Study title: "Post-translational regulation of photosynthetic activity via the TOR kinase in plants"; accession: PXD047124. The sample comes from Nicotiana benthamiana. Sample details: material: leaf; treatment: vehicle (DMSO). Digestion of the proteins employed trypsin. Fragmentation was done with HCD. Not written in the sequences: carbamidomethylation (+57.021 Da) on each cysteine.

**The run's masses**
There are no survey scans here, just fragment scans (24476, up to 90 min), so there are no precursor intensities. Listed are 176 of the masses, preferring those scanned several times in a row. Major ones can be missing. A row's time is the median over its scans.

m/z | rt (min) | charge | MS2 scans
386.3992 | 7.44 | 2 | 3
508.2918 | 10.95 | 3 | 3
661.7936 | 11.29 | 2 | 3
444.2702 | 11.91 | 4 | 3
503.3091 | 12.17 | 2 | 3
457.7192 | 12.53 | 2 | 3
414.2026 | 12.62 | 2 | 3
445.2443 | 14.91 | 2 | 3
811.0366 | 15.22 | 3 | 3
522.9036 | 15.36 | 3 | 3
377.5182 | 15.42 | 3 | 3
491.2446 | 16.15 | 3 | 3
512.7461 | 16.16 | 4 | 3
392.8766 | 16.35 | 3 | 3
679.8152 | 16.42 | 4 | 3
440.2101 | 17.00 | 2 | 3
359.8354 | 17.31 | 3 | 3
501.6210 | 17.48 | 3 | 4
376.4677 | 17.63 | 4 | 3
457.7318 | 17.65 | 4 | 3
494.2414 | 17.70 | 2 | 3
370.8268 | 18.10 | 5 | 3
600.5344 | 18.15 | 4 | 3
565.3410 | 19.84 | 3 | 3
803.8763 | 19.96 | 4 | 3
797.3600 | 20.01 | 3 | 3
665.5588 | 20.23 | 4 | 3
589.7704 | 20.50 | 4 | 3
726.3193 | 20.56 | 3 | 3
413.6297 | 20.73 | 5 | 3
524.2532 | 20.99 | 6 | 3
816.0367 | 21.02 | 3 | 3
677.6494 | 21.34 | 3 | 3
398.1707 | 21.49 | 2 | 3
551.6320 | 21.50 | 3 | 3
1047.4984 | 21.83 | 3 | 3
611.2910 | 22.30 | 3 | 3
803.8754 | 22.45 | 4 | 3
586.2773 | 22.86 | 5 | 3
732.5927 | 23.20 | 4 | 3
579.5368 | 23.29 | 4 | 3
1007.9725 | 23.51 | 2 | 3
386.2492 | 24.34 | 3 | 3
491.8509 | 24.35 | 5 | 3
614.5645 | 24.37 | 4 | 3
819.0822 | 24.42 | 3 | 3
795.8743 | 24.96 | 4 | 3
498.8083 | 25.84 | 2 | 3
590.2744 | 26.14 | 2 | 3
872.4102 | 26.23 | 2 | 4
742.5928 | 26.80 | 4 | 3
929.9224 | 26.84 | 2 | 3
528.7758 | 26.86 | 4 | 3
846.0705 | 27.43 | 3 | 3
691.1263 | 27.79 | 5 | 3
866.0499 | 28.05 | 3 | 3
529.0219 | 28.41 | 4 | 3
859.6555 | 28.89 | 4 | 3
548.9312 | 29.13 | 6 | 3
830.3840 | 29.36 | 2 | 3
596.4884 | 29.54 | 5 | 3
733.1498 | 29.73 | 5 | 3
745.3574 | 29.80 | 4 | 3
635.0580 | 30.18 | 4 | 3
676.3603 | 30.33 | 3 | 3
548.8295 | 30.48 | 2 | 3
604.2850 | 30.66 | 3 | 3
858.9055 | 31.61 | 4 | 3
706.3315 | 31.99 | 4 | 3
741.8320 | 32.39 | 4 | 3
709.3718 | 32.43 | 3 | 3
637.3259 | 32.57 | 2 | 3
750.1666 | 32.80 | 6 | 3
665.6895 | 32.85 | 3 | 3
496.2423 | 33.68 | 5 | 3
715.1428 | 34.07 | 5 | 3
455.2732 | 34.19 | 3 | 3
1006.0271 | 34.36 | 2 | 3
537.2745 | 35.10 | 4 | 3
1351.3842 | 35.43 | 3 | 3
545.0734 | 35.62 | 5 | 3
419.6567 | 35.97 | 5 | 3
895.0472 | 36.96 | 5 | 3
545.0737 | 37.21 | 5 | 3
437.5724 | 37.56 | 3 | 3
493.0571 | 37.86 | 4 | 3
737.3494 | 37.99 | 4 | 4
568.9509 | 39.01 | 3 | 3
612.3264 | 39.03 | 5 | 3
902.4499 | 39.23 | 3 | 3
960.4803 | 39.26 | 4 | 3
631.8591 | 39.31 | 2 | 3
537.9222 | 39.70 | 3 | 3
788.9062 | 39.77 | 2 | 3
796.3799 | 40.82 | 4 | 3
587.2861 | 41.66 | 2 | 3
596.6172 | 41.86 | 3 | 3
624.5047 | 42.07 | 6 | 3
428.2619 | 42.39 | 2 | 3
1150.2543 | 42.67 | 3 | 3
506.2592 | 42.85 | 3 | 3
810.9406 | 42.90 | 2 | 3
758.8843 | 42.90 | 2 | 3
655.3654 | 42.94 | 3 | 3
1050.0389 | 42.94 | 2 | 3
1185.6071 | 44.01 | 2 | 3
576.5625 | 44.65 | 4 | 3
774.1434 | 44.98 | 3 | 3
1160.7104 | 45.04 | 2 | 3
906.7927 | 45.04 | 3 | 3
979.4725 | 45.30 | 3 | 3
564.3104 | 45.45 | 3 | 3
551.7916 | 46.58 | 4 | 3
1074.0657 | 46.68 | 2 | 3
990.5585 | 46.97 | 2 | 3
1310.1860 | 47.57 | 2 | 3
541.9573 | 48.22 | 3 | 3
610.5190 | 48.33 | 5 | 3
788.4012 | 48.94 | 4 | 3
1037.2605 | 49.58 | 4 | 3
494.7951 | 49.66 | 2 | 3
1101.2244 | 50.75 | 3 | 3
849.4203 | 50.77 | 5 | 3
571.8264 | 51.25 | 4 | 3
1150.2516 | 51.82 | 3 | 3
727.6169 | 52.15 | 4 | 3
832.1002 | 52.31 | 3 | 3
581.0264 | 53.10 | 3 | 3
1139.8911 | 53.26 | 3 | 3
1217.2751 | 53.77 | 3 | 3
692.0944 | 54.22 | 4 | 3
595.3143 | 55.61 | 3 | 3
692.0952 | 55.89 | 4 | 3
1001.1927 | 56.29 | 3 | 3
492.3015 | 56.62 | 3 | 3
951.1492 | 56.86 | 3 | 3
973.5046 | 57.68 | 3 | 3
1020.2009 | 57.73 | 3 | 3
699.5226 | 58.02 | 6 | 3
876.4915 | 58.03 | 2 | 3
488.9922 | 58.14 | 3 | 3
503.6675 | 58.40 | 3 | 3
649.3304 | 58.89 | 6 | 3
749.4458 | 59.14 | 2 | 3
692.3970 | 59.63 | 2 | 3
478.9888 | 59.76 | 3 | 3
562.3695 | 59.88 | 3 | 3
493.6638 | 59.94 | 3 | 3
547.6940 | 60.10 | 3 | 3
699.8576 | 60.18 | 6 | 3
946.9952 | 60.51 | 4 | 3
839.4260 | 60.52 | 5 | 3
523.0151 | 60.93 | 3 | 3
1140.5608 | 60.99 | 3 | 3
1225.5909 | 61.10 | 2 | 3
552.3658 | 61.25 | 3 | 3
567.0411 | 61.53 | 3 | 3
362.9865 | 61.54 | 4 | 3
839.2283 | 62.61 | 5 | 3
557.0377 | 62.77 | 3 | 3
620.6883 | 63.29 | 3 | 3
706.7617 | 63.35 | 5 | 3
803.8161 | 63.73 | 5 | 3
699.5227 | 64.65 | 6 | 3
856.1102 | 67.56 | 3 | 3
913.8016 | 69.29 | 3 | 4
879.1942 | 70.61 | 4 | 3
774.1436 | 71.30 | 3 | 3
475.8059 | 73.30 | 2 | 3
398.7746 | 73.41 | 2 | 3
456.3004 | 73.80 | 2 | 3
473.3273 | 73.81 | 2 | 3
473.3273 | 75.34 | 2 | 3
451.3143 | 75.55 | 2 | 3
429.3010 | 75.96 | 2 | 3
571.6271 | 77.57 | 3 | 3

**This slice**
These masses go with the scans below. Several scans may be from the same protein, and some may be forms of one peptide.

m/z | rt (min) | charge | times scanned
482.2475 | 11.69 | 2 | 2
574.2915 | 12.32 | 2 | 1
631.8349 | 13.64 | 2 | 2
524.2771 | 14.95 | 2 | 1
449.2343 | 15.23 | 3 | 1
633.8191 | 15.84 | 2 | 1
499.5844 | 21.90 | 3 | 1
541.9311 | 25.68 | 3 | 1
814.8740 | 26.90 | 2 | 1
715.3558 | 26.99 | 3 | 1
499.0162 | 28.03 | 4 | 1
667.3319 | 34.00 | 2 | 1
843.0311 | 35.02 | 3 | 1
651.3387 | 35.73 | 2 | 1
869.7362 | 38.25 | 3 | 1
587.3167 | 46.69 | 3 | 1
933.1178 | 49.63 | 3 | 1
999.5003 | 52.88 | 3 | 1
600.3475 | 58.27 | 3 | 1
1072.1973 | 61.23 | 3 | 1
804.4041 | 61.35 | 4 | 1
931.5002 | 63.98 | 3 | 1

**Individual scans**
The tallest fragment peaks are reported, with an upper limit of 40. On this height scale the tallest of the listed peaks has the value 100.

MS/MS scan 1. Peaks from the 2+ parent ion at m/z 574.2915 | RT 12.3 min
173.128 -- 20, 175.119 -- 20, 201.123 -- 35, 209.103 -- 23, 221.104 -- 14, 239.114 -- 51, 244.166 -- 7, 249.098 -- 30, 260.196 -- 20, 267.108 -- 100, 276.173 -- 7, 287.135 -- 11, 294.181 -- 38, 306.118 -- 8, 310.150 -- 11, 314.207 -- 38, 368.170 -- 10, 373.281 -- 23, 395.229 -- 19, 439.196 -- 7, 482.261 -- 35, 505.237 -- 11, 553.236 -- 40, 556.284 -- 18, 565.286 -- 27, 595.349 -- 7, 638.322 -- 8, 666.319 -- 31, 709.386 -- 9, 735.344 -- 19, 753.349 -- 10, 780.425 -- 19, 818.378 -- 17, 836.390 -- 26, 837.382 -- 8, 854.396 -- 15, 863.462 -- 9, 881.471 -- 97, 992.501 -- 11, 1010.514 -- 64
Peaks accounted for: 294.181 y(2) +FK, 395.229 y(3) +T, 482.261 y(4) +S, 595.349 y(5) +I, 709.386 y(6) +N, 780.425 y(7) +A, 881.471 y(8) +T, 1010.514 y(9) +E, 267.108 b(2) +HE, 439.196 b(4) +TA, 553.236 b(5) +N, 666.319 b(6) +I, 753.349 b(7) +S, 854.396 b(8) +T, 276.173 y(2)-H2O, 863.462 y(8)-H2O, 992.501 y(9)-H2O, 249.098 b(2)-H2O, 735.344 b(7)-H2O, 368.170 b(7)-H2O^2, 836.390 b(8)-H2O, 239.114 a(2), 638.322 a(6), 565.286 parent-H2O^2, 173.128 IS-CO internal, 201.123 IS internal, 287.135 TAN internal
Top hit: HETANISTFK
Estimated probability: 99%
Source protein: Glutamine synthetase (LOC104234161, A0A1U7X8J9, Nicotiana sylvestris)

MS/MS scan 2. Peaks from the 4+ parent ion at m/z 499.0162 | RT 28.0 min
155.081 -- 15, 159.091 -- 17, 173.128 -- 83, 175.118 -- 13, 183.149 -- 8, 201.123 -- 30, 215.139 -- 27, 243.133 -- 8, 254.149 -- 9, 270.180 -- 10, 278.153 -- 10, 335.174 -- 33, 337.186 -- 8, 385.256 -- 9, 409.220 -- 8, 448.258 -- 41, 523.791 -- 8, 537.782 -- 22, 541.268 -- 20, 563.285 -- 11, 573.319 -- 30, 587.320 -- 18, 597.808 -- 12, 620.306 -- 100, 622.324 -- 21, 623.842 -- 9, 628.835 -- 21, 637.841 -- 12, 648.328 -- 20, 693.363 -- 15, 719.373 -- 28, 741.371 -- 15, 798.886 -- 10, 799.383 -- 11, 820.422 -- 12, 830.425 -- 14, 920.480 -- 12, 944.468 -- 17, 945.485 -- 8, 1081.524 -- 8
Peaks accounted for: 278.153 y(2) +MK, 335.174 y(3) +G, 448.258 y(4) +I, 563.285 y(5) +D, 620.306 y(6) +G, 719.373 y(7) +V, 820.422 y(8) +T, 201.123 b(2) +SL, 920.480 b(8), 537.782 b(10)^2 +PG, 587.320 b(11)^2 +V, 637.841 b(12)^2 +T, 628.835 b(12)-H2O^2, 173.128 a(2), 155.081 PG internal, 215.139 LE-CO internal, 243.133 LE internal, 254.149 PGV internal
Top hit: SLEDHKPLPGVTVGDIGMK
Estimated probability: 99%
Source protein: Acyl-coenzyme A oxidase (LOC104233747, A0A1U7X3Q7, Nicotiana sylvestris)

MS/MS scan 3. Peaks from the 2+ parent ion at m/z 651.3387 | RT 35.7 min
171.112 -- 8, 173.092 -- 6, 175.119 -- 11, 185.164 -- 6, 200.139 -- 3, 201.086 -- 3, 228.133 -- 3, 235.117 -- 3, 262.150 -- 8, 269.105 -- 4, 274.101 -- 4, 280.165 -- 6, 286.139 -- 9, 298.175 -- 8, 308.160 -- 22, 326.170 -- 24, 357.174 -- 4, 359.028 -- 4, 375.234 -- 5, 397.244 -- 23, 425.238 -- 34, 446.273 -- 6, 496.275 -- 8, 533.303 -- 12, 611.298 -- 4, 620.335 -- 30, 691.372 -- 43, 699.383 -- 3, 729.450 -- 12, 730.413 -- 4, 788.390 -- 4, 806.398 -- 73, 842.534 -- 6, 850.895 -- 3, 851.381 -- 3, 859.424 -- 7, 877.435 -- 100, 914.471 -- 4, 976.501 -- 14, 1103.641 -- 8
Peaks accounted for: 175.119 y(1) +R, 262.150 y(2) +S, 375.234 y(3) +L, 446.273 y(4) +A, 533.303 y(5) +S, 620.335 y(6) +S, 691.372 y(7) +A, 806.398 y(8) +D, 877.435 y(9) +A, 976.501 y(10) +V, 326.170 b(3) +[-17.0265]-QTI, 425.238 b(4) +V, 496.275 b(5) +A, 611.298 b(6) +D, 788.390 y(8)-H2O, 859.424 y(9)-H2O, 308.160 b(3)-H2O, 298.175 a(3), 397.244 a(4), 171.112 VA internal, 274.101 DAS internal, 286.139 VAD internal, 357.174 VADA internal
Top hit: [-17.0265]-QTIVADASSALSR
Estimated probability: 99%
Source protein: Acyl-coenzyme A oxidase (LOC104233747, A0A1U7X3Q7, Nicotiana sylvestris)

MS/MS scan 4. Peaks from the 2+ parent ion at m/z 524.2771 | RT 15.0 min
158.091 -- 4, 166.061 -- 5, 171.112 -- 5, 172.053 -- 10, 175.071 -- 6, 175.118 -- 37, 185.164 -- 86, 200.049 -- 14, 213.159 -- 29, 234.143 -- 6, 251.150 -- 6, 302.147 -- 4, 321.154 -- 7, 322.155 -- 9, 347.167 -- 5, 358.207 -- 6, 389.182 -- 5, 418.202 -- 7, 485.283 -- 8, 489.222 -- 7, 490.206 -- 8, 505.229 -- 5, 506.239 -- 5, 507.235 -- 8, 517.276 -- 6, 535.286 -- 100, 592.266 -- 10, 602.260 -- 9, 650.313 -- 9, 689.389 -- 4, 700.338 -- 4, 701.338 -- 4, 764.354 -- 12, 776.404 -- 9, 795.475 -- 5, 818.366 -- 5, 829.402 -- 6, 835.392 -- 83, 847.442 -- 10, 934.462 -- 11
Peaks accounted for: 234.143 y(2) +SK, 535.286 y(5) +PGF, 650.313 y(6) +D, 764.354 y(7) +N, 835.392 y(8) +A, 418.202 y(8)^2, 934.462 y(9) +V, 213.159 b(2) +LV, 517.276 y(5)-H2O, 818.366 y(8)-NH3, 185.164 a(2), 171.112 VA internal, 302.147 PGF internal, 389.182 PGFS internal
Top hit: LVANDPGFSK
Estimated probability: 99%
Source protein: Acyl-coenzyme A oxidase (LOC104233747, A0A1U7X3Q7, Nicotiana sylvestris)

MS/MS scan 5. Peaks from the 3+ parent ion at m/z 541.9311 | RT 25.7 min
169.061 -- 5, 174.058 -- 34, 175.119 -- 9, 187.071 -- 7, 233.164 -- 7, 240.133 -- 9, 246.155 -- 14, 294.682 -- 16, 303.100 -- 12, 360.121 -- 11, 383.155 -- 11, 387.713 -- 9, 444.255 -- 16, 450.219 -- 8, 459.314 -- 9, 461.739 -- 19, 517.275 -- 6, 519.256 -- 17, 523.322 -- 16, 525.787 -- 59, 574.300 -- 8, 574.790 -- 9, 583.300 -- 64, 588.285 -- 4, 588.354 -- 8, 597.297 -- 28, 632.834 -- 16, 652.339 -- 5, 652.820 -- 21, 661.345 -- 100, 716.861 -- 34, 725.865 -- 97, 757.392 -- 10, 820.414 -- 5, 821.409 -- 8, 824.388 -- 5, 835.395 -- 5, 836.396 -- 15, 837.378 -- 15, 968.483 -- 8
Peaks accounted for: 459.314 y(3) +RRK, 588.354 y(4) +E, 294.682 y(4)^2, 387.713 y(6)^2 +AD, 444.255 y(7)^2 +L, 525.787 y(8)^2 +Y, 583.300 y(9)^2 +D, 632.834 y(10)^2 +V, 661.345 y(11)^2 +G, 725.865 y(12)^2 +E, 174.058 b(1) +[+42.0106]-M, 303.100 b(2) +E, 360.121 b(3) +G, 757.392 y(6)-NH3, 517.275 y(8)-NH3^2, 574.300 y(9)-H2O^2, 574.790 y(9)-NH3^2, 652.339 y(11)-H2O^2, 716.861 y(12)-H2O^2, 169.061 EG-H2O internal, 187.071 EG internal
Top hit: [+42.0106]-MEGVDYLADERRK
Estimated probability: 99%
Source protein: Acyl-coenzyme A oxidase (LOC104233747, A0A1U7X3Q7, Nicotiana sylvestris)

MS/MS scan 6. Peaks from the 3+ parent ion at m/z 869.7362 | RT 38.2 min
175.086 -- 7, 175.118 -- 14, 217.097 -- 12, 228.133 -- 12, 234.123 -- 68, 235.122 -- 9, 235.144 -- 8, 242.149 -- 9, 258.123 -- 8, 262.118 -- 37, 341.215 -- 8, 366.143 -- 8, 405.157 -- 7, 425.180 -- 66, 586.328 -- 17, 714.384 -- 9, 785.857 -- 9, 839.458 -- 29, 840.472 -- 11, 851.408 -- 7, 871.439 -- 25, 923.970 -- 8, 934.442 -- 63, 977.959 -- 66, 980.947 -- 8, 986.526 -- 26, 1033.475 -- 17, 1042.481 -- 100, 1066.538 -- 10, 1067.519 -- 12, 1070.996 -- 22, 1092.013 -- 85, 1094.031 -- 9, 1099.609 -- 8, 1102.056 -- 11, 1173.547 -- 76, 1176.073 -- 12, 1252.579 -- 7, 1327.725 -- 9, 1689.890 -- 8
Peaks accounted for: 175.118 y(1) +R, 785.857 y(13)^2, 934.442 y(16)^2 +PSI, 977.959 y(17)^2 +S, 1042.481 y(18)^2 +E, 1092.013 y(19)^2 +V, 1173.547 y(20)^2 +Y, 262.118 b(2) +NF, 425.180 b(3) +Y, 1033.475 y(18)-H2O^2, 234.123 a(2)
Top hit: NFYVESPSIAAMTESEVEEYRR
Estimated probability: 90%
Source protein: RNA helicase (LOC107812893, A0A1S4BXI4, Nicotiana tabacum)

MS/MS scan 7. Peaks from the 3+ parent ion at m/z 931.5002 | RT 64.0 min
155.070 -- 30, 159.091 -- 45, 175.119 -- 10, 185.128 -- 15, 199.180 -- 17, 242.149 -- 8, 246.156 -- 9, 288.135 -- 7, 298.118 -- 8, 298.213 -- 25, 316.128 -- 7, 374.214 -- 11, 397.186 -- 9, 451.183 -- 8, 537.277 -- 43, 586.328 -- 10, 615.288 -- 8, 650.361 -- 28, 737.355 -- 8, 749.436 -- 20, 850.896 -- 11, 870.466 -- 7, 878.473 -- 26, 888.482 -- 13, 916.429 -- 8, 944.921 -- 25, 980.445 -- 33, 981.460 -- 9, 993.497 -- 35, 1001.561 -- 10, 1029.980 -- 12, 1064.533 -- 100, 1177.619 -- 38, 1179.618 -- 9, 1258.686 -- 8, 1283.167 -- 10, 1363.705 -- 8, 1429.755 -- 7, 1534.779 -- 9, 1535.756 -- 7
Peaks accounted for: 175.119 y(1) +R, 246.156 y(2) +A, 374.214 y(3) +Q, 537.277 y(4) +Y, 650.361 y(5) +L, 749.436 y(6) +V, 878.473 y(7) +E, 993.497 y(8) +D, 1064.533 y(9) +A, 1177.619 y(10) +I, 1363.705 y(11) +W, 1534.779 y(13) +GN, 185.128 b(2) +AL, 298.213 b(3) +L, 888.482 b(8), 1001.561 b(9) +I, 1258.686 b(12) +SGI, 1429.755 b(14) +GN, 870.466 b(8)-H2O, 159.091 imm. W
Top hit: ALLLDQSFISGIGNWIADEVLYQAR
Estimated probability: 90%
Source protein: Formamidopyrimidine-DNA glycosylase isoform X1 (LOC104211351, A0A1U7V8V1, Nicotiana sylvestris)

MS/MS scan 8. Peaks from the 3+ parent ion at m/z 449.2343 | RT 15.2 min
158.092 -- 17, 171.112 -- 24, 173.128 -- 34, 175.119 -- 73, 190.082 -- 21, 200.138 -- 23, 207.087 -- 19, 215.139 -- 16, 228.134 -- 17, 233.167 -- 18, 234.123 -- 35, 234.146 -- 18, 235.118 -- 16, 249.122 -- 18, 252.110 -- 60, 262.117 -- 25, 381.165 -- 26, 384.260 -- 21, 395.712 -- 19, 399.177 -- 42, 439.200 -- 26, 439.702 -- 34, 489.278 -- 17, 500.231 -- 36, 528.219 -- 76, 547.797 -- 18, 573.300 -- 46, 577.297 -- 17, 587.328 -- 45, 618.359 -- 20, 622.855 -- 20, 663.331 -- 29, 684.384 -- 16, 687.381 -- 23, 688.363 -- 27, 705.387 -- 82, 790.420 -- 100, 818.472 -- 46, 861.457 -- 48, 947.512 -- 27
Peaks accounted for: 234.146 y(2) +SK, 618.359 y(5) +DRI, 705.387 y(6) +S, 818.472 y(7) +L, 947.512 y(8) +E, 547.797 y(9)^2 +F, 252.110 b(2) +HN, 399.177 b(3) +F, 528.219 b(4) +E, 500.231 b(8)^2, 687.381 y(6)-H2O, 688.363 y(6)-NH3, 381.165 b(3)-H2O
Top hit: HNFELSDRISK
Estimated probability: 99%
Source protein: a variant or close relative of Acyl-coenzyme A oxidase (LOC104233747, A0A1U7X3Q7, Nicotiana sylvestris)

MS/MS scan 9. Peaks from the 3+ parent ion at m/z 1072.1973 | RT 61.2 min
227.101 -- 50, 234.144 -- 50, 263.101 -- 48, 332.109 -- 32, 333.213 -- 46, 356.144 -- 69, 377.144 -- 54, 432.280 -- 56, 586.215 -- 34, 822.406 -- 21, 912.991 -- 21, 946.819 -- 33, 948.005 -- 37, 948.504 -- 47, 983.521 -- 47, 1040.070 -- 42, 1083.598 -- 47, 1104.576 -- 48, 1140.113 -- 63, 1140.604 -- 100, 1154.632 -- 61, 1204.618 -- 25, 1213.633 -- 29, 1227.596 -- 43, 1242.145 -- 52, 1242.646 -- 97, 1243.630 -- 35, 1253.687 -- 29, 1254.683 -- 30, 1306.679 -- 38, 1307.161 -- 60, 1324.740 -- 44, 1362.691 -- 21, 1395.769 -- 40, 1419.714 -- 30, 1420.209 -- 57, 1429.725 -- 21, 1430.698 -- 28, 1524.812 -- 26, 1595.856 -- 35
Peaks accounted for: 234.144 y(2) +SK, 333.213 y(3) +V, 432.280 y(4) +V, 1083.598 y(9), 1154.632 y(10) +A, 1253.687 y(11) +V, 1324.740 y(12) +A, 1395.769 y(13) +A, 1524.812 y(14) +E, 1595.856 y(15) +A, 948.005 y(18)^2 +ADL, 983.521 y(19)^2 +A, 1040.070 y(20)^2 +L, 1104.576 y(21)^2 +E, 1140.113 y(22)^2 +A, 1213.633 y(23)^2 +F, 1242.145 y(24)^2 +G, 1306.679 y(25)^2 +E, 1419.714 y(27)^2 +PE, 263.101 b(2) +FD, 377.144 b(3) +N, 1204.618 y(23)-H2O^2, 1362.691 y(26)-NH3^2, 586.215 b(5)-NH3, 227.101 PE internal, 356.144 PEE internal, 948.504 y(18)^2+i, 1242.646 y(24)^2+i, 1254.683 y(11)+i, 1420.209 y(27)^2+i
Top hit: FDNPEEGFAELAADLAEAAVAHCQLIVVSK
Estimated probability: 99%
Source protein: Acyl-coenzyme A oxidase (LOC104233747, A0A1U7X3Q7, Nicotiana sylvestris)

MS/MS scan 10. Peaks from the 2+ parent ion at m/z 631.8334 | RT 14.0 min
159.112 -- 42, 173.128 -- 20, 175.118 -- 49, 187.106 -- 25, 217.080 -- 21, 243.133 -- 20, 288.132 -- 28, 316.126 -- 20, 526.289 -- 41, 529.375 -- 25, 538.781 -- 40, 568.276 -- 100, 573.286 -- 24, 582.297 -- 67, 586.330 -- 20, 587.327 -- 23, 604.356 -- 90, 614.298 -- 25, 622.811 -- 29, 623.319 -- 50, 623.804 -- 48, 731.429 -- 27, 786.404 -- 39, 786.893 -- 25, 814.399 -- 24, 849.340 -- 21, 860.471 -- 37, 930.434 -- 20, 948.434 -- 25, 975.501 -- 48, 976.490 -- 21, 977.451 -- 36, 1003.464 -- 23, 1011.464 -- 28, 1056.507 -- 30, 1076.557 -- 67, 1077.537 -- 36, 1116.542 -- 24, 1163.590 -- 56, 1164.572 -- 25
Peaks accounted for: 529.375 y(4), 731.429 y(6) +SD, 860.471 y(7) +E, 975.501 y(8) +D, 1076.557 y(9) +T, 538.781 y(9)^2, 1163.590 y(10) +S, 582.297 y(10)^2, 187.106 b(2) +VS, 1003.464 b(9), 1116.542 b(10) +L, 573.286 y(10)-H2O^2, 159.112 a(2), 622.811 parent-H2O^2, 623.319 parent-NH3^2
Top hit: VSTDESDRLLK
Estimated probability: 99%
Source protein: ATP-dependent Clp protease ATP-binding subunit clpA homolog CD4B, chloroplastic-like (LOC104220376, A0A1U7W5K1, Nicotiana sylvestris)

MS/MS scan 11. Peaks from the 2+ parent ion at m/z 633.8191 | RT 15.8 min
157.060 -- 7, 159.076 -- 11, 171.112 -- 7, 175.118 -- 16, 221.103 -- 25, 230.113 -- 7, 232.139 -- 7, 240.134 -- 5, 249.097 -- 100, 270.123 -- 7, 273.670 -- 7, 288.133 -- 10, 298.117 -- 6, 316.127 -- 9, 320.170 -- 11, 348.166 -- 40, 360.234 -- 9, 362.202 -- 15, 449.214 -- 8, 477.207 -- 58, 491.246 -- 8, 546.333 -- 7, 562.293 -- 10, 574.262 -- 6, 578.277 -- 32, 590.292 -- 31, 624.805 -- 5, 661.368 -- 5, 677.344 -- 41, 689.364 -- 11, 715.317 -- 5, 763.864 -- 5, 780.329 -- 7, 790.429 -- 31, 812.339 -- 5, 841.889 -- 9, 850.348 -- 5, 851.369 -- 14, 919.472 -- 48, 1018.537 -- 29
Peaks accounted for: 362.202 y(3) +SQK, 491.246 y(4) +E, 578.277 y(5) +S, 677.344 y(6) +V, 790.429 y(7) +I, 919.472 y(8) +E, 1018.537 y(9) +V, 249.097 b(2) +[-17.0265]-QH, 348.166 b(3) +V, 477.207 b(4) +E, 590.292 b(5) +I, 689.364 b(6) +V, 221.103 a(2), 320.170 a(3), 449.214 a(4), 562.293 a(5), 661.368 a(6)
Top hit: [-17.0265]-QHVEIVSESQK
Estimated probability: 99%
Source protein: RNA helicase (LOC107812893, A0A1S4BXI4, Nicotiana tabacum)

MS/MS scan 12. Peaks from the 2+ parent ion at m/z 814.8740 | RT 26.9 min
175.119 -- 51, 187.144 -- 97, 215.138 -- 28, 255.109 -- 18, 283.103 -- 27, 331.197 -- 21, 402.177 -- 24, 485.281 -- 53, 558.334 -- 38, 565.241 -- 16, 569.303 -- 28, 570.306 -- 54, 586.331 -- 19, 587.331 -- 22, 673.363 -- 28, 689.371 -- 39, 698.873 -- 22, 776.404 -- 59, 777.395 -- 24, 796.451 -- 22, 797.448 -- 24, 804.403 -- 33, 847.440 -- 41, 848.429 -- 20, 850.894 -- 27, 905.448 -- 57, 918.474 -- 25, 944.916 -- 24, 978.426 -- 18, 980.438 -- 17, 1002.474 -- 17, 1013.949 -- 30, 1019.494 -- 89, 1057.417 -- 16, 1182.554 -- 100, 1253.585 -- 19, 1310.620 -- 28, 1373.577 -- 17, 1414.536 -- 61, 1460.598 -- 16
Peaks accounted for: 175.119 y(1) +R, 558.334 y(5), 673.363 y(6) +D, 804.403 y(7) +M, 905.448 y(8) +T, 1019.494 y(9) +N, 1182.554 y(10) +Y, 1253.585 y(11) +A, 1310.620 y(12) +G, 1002.474 y(9)-NH3
Top hit: FGNGAYNTMDNGVLR
Estimated probability: 90%
Source protein: Acyl-coenzyme A oxidase (LOC104233747, A0A1U7X3Q7, Nicotiana sylvestris)

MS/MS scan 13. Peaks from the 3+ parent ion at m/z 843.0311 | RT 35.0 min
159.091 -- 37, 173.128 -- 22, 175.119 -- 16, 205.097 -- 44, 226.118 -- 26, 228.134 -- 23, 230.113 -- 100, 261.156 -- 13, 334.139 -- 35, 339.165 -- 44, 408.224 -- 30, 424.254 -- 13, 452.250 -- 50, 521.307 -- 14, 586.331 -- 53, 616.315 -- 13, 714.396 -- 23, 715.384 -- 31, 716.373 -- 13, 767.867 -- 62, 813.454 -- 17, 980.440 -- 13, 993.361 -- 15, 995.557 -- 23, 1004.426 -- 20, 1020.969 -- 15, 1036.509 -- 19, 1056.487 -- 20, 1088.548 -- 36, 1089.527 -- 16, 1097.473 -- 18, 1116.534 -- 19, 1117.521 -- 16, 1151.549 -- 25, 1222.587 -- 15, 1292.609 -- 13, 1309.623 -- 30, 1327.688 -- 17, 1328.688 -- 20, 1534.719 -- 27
Peaks accounted for: 261.156 y(2) +NK, 408.224 y(3) +F, 521.307 y(4) +I, 1036.509 y(8), 1151.549 y(9) +D, 1222.587 y(10) +A, 1309.623 y(11) +S, 1534.719 y(13) +PQ, 767.867 y(13)^2, 1004.426 y(17)^2, 1097.473 y(18)^2 +W, 205.097 b(2) +FG, 334.139 b(3) +E, 993.361 b(8), 1292.609 y(11)-NH3, 159.091 imm. W
Top hit: FGEWDENDPQSADNYTHIFNK
Estimated probability: 99%
Source protein: RPM1-interacting protein 4-like isoform X1 (LOC104247053, A0A1U7YDU0, Nicotiana sylvestris)

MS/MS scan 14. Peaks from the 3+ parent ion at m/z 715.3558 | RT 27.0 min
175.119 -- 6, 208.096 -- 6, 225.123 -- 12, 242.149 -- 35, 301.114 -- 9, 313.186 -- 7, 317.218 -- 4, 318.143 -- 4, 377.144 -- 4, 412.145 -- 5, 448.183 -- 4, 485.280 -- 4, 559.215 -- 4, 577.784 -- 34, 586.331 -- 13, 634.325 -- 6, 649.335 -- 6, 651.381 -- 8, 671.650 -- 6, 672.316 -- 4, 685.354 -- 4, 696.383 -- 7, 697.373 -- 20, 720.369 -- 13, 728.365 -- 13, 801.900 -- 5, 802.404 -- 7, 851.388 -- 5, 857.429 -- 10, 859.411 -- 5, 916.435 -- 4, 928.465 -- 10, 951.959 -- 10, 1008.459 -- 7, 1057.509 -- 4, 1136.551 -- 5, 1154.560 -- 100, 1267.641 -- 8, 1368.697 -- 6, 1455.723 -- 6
Peaks accounted for: 317.218 y(3) +GLK, 649.335 y(6) +CTA, 720.369 y(7) +A, 857.429 y(8) +H, 928.465 y(9) +A, 1057.509 y(10) +E, 1154.560 y(11) +P, 577.784 y(11)^2, 1267.641 y(12) +L, 634.325 y(12)^2, 1368.697 y(13) +T, 1455.723 y(14) +S, 728.365 y(14)^2, 801.900 y(15)^2 +F, 859.411 y(16)^2 +D, 916.435 y(17)^2 +N, 951.959 y(18)^2 +A, 242.149 b(2) +LQ, 313.186 b(3) +A, 1136.551 y(11)-H2O, 225.123 b(2)-NH3, 301.114 AND internal, 377.144 NDF internal, 448.183 ANDF internal, 802.404 y(15)^2+i
Top hit: LQANDFSTLPEAHACTAGLK
Estimated probability: 99%
Source protein: Acyl-coenzyme A oxidase (LOC104233747, A0A1U7X3Q7, Nicotiana sylvestris)

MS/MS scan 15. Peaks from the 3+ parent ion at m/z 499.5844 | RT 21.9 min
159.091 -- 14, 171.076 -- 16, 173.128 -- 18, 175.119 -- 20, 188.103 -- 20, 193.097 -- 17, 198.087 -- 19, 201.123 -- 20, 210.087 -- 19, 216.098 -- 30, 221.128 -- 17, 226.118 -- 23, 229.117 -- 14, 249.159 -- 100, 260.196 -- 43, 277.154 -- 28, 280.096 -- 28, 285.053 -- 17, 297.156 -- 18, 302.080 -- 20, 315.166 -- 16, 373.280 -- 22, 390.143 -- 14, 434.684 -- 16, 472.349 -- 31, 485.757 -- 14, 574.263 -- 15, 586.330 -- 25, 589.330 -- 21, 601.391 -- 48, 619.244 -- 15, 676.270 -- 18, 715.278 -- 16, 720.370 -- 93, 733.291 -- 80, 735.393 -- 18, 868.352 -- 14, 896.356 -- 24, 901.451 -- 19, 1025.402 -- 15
Peaks accounted for: 260.196 y(2) +LK, 373.280 y(3) +I, 472.349 y(4) +V, 601.391 y(5) +E, 619.244 b(5), 676.270 b(6) +G, 733.291 b(7) +G, 896.356 b(8) +Y, 1025.402 b(9) +E, 715.278 b(7)-H2O
Top hit: SMREDGGYEVILK
Estimated probability: 99%
Source protein: Glutamine synthetase (LOC104234161, A0A1U7X8J9, Nicotiana sylvestris)

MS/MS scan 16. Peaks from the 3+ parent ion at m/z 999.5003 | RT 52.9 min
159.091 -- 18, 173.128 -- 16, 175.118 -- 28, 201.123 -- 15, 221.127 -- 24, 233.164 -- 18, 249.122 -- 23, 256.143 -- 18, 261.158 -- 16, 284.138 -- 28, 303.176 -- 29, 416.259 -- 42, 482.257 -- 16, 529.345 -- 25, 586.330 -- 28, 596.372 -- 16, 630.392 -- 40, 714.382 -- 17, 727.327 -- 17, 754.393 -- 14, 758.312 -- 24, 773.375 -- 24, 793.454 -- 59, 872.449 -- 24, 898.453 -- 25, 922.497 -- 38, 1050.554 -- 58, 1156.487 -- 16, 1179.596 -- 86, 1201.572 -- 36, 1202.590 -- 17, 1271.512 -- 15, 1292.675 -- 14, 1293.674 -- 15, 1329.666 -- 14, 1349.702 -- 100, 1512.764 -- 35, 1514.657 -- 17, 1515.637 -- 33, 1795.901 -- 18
Peaks accounted for: 175.118 y(1) +R, 303.176 y(2) +Q, 416.259 y(3) +L, 529.345 y(4) +L, 630.392 y(5) +T, 793.454 y(6) +Y, 922.497 y(7) +E, 1050.554 y(8) +Q, 1179.596 y(9) +E, 1292.675 y(10) +I, 1349.702 y(11) +G, 1512.764 y(12) +Y, 1795.901 y(14) +PW, 898.453 y(14)^2, 261.158 b(2) +IF, 773.375 b(7), 872.449 b(8) +V, 1201.572 b(11) +AEE, 233.164 a(2), 256.143 PW-CO internal, 284.138 PW internal, 482.257 PDVVA internal, 159.091 imm. W, 1293.674 y(10)+i
Top hit: IFSNPDVVAEEPWYGIEQEYTLLQR
Estimated probability: 90%
Source protein: Glutamine synthetase (LOC104234161, A0A1U7X8J9, Nicotiana sylvestris)

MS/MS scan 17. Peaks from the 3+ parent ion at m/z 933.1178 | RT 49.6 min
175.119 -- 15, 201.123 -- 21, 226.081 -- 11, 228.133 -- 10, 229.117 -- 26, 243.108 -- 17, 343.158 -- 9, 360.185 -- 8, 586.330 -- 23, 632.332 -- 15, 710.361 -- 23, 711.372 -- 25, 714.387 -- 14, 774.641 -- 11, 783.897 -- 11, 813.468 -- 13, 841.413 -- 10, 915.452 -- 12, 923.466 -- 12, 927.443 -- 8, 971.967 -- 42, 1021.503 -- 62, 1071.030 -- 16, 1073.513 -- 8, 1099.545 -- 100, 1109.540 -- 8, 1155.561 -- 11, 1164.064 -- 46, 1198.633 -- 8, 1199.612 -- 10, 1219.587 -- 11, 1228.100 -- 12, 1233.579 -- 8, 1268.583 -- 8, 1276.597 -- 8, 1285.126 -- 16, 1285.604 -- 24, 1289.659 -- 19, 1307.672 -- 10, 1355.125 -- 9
Peaks accounted for: 175.119 y(1) +R, 710.361 y(6), 783.897 y(13)^2, 841.413 y(14)^2 +D, 971.967 y(16)^2 +NF, 1021.503 y(17)^2 +V, 1071.030 y(18)^2 +V, 1099.545 y(19)^2 +G, 1164.064 y(20)^2 +E, 1228.100 y(21)^2 +Q, 1285.126 y(22)^2 +N, 229.117 b(2) +VE, 343.158 b(3) +N, 1276.597 b(22)^2, 1155.561 y(20)-NH3^2, 1219.587 y(21)-NH3^2, 201.123 a(2), 927.443 parent-NH3^3, 243.108 NQ internal
Top hit: VENQEGVVNFDEILRETDSFMVAR
Estimated probability: 99%
Source protein: Pyruvate kinase (LOC104225052, A0A1U7WKB6, Nicotiana sylvestris)

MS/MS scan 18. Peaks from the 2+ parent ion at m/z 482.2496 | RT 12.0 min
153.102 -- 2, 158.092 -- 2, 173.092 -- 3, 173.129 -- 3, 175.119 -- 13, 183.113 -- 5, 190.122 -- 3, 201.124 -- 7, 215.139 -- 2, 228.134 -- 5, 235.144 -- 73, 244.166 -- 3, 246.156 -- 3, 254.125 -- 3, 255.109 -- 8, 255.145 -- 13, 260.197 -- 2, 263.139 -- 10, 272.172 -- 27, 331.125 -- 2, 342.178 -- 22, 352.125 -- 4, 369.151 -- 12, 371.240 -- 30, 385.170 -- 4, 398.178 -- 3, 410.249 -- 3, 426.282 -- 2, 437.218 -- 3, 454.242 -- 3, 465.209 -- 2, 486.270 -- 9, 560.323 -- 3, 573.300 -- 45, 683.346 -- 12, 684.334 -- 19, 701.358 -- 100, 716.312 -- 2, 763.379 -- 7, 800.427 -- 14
Peaks accounted for: 175.119 y(1) +R, 272.172 y(2) +P, 371.240 y(3) +V, 486.270 y(4) +D, 573.300 y(5) +S, 701.358 y(6) +Q, 800.427 y(7) +V, 263.139 b(2) +YV, 158.092 y(1)-NH3, 255.145 y(2)-NH3, 683.346 y(6)-H2O, 684.334 y(6)-NH3, 342.178 y(6)-H2O^2, 235.144 a(2), 228.134 VQ internal, 331.125 QSD internal
Top hit: YVQSDVPR
Estimated probability: 99%
Source protein: Acyl-coenzyme A oxidase (LOC104233747, A0A1U7X3Q7, Nicotiana sylvestris)

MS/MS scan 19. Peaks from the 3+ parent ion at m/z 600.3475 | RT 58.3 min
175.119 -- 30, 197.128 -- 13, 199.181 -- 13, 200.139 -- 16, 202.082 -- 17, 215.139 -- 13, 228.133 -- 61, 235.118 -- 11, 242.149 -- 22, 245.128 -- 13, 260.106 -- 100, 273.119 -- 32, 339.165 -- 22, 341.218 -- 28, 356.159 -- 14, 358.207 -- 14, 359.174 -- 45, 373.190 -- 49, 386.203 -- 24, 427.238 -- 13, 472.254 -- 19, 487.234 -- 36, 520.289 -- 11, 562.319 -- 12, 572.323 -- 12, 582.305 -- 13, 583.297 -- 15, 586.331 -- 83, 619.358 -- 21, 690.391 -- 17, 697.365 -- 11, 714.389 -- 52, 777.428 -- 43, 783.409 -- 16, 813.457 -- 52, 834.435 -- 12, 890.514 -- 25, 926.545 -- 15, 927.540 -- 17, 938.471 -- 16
Peaks accounted for: 175.119 y(1) +R, 520.289 y(4) +TML, 619.358 y(5) +V, 690.391 y(6) +A, 777.428 y(7) +S, 890.514 y(8) +L, 228.133 b(2) +NL, 200.139 a(2)
Top hit: NLANPTALLLSAVTMLR via the M+1 peak
Estimated probability: 90%
Source protein: 3-isopropylmalate dehydrogenase, chloroplastic (LOC104234078, A0A1U7XHC8, Nicotiana sylvestris)

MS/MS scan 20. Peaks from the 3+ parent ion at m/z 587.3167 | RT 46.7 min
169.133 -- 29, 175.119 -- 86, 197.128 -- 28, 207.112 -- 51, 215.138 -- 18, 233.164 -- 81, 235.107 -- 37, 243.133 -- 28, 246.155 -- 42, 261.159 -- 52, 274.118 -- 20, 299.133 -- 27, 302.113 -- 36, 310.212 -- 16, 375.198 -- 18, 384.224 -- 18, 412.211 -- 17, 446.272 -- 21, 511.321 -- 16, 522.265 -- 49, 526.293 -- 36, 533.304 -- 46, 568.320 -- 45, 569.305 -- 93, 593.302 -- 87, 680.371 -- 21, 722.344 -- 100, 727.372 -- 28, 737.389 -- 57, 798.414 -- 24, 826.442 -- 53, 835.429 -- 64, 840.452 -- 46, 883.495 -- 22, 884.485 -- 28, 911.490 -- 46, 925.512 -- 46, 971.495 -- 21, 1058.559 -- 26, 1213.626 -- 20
Peaks accounted for: 175.119 y(1) +R, 246.155 y(2) +A, 375.198 y(3) +E, 522.265 y(4) +F, 593.302 y(5) +A, 835.429 y(7) +VE[+14.0157], 302.113 b(2) +DW, 727.372 b(6), 826.442 b(7) +V, 925.512 b(8) +V, 274.118 a(2)
Top hit: DWLKPSVVVE[+14.0157]AFEAR
Estimated probability: 25%
Source protein: Acyl-coenzyme A oxidase (LOC104233747, A0A1U7X3Q7, Nicotiana sylvestris), if the peptide is right

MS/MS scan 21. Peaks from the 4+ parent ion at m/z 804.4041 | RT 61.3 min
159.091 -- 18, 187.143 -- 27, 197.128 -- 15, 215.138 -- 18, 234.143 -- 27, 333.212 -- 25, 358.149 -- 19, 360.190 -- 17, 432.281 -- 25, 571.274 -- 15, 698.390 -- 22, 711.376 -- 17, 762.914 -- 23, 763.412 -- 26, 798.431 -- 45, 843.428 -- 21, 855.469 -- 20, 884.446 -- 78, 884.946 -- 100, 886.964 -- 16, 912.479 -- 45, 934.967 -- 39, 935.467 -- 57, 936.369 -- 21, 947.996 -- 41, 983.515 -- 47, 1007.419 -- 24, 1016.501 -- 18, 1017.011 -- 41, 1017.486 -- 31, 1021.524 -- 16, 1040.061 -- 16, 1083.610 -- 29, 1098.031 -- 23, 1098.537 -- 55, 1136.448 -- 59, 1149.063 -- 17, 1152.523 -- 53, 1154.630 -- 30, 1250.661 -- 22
Same neutral mass as scan 9, in a different charge state and at about the same time. Shared peaks include scan 9's y(2), y(3), y(4), y(9), y(10), y(18)^2, y(19)^2 and y(20)^2.
Peaks accounted for: 234.143 y(2) +SK, 333.212 y(3) +V, 432.281 y(4) +V, 1083.610 y(9), 1154.630 y(10) +A, 698.390 y(13)^2 +AAV, 762.914 y(14)^2 +E, 798.431 y(15)^2 +A, 912.479 y(17)^2 +DL, 947.996 y(18)^2 +A, 983.515 y(19)^2 +A, 1040.061 y(20)^2 +L, 936.369 b(8), 1007.419 b(9) +A, 1136.448 b(10) +E, 763.412 y(14)^2+i
Top hit: FDNPEEGFAELAADLAEAAVAHCQLIVVSK
Estimated probability: 90%
Source protein: Acyl-coenzyme A oxidase (LOC104233747, A0A1U7X3Q7, Nicotiana sylvestris)

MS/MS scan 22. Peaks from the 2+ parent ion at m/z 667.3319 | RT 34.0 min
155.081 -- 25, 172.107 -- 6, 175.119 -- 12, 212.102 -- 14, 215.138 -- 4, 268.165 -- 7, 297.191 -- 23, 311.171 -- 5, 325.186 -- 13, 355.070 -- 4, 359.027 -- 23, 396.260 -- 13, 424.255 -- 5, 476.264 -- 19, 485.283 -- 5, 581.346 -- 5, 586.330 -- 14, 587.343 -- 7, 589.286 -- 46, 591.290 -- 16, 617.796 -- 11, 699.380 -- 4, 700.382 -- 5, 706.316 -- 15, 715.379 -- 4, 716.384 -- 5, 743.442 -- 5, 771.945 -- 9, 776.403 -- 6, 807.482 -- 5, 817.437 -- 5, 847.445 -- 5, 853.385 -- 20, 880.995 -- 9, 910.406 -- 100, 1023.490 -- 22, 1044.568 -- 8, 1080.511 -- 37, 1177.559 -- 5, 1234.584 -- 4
Peaks accounted for: 175.119 y(1) +R, 476.264 y(4) +GLM, 591.290 y(5) +D, 706.316 y(6) +D, 853.385 y(7) +F, 910.406 y(8) +G, 1023.490 y(9) +L, 1080.511 y(10) +G, 1177.559 y(11) +P, 589.286 y(11)^2, 1234.584 y(12) +G, 617.796 y(12)^2, 311.171 b(4), 424.255 b(5) +L, 396.260 a(5), 155.081 GP internal, 212.102 GPG internal, 268.165 PGL internal, 325.186 GPGL internal
Top hit: VGPGLGFDDGLMR
Estimated probability: 99%
Source protein: Uncharacterized protein LOC104232798 (LOC104232798, A0A1U7X3W6, Nicotiana sylvestris)

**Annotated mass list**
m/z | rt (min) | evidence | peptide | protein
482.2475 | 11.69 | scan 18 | YVQSDVPR | Acyl-coenzyme A oxidase (A0A1U7X3Q7)
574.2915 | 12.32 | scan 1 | HETANISTFK | Glutamine synthetase (A0A1U7X8J9)
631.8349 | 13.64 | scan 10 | VSTDESDRLLK | ATP-dependent Clp protease ATP-binding subunit clpA homolog CD4B, chloroplastic-like (A0A1U7W5K1)
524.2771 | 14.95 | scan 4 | LVANDPGFSK | Acyl-coenzyme A oxidase (A0A1U7X3Q7)
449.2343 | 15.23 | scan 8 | HNFELSDRISK | a variant or close relative of Acyl-coenzyme A oxidase (A0A1U7X3Q7)
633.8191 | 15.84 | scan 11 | [-17.0265]-QHVEIVSESQK | RNA helicase (A0A1S4BXI4)
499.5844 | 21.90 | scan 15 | SMREDGGYEVILK | Glutamine synthetase (A0A1U7X8J9)
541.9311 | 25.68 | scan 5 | [+42.0106]-MEGVDYLADERRK | Acyl-coenzyme A oxidase (A0A1U7X3Q7)
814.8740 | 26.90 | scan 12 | FGNGAYNTMDNGVLR | Acyl-coenzyme A oxidase (A0A1U7X3Q7)
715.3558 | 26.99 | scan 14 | LQANDFSTLPEAHACTAGLK | Acyl-coenzyme A oxidase (A0A1U7X3Q7)
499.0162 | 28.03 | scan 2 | SLEDHKPLPGVTVGDIGMK | Acyl-coenzyme A oxidase (A0A1U7X3Q7)
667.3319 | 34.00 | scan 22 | VGPGLGFDDGLMR | Uncharacterized protein LOC104232798 (A0A1U7X3W6)
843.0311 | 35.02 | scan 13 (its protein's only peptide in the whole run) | FGEWDENDPQSADNYTHIFNK | RPM1-interacting protein 4-like isoform X1 (A0A1U7YDU0) (rests on one peptide)
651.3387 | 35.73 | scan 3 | [-17.0265]-QTIVADASSALSR | Acyl-coenzyme A oxidase (A0A1U7X3Q7)
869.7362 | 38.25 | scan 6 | NFYVESPSIAAMTESEVEEYRR | RNA helicase (A0A1S4BXI4)
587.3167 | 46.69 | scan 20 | DWLKPSVVVE[+14.0157]AFEAR (only a guess) | Acyl-coenzyme A oxidase (A0A1U7X3Q7), if the peptide is right
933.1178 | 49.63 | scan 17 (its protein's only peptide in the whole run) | VENQEGVVNFDEILRETDSFMVAR | Pyruvate kinase (A0A1U7WKB6) (rests on one peptide)
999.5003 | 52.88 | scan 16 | IFSNPDVVAEEPWYGIEQEYTLLQR | Glutamine synthetase (A0A1U7X8J9)
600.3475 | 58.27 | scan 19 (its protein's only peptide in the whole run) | NLANPTALLLSAVTMLR via the M+1 peak | 3-isopropylmalate dehydrogenase, chloroplastic (A0A1U7XHC8) (rests on one peptide)
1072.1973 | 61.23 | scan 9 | FDNPEEGFAELAADLAEAAVAHCQLIVVSK | Acyl-coenzyme A oxidase (A0A1U7X3Q7)
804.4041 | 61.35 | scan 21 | FDNPEEGFAELAADLAEAAVAHCQLIVVSK | Acyl-coenzyme A oxidase (A0A1U7X3Q7)
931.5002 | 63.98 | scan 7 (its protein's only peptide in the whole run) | ALLLDQSFISGIGNWIADEVLYQAR | Formamidopyrimidine-DNA glycosylase isoform X1 (A0A1U7V8V1) (rests on one peptide)

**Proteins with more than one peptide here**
- Scans 1, 15 and 16: 3 peptides of Glutamine synthetase (LOC104234161, A0A1U7X8J9, Nicotiana sylvestris). These scans cover residues 113-137, 256-268 and 296-305 of its 356 residues.
- Scans 2, 3, 4, 5, 8, 9, 12, 14, 18 and 21: 9 peptides of Acyl-coenzyme A oxidase (LOC104233747, A0A1U7X3Q7, Nicotiana sylvestris) or of its close relatives. Scan 20 may belong here too.
- Scans 6 and 11: 2 peptides of RNA helicase (LOC107812893, A0A1S4BXI4, Nicotiana tabacum). These scans cover residues 59-80 and 317-327 of its 501 residues.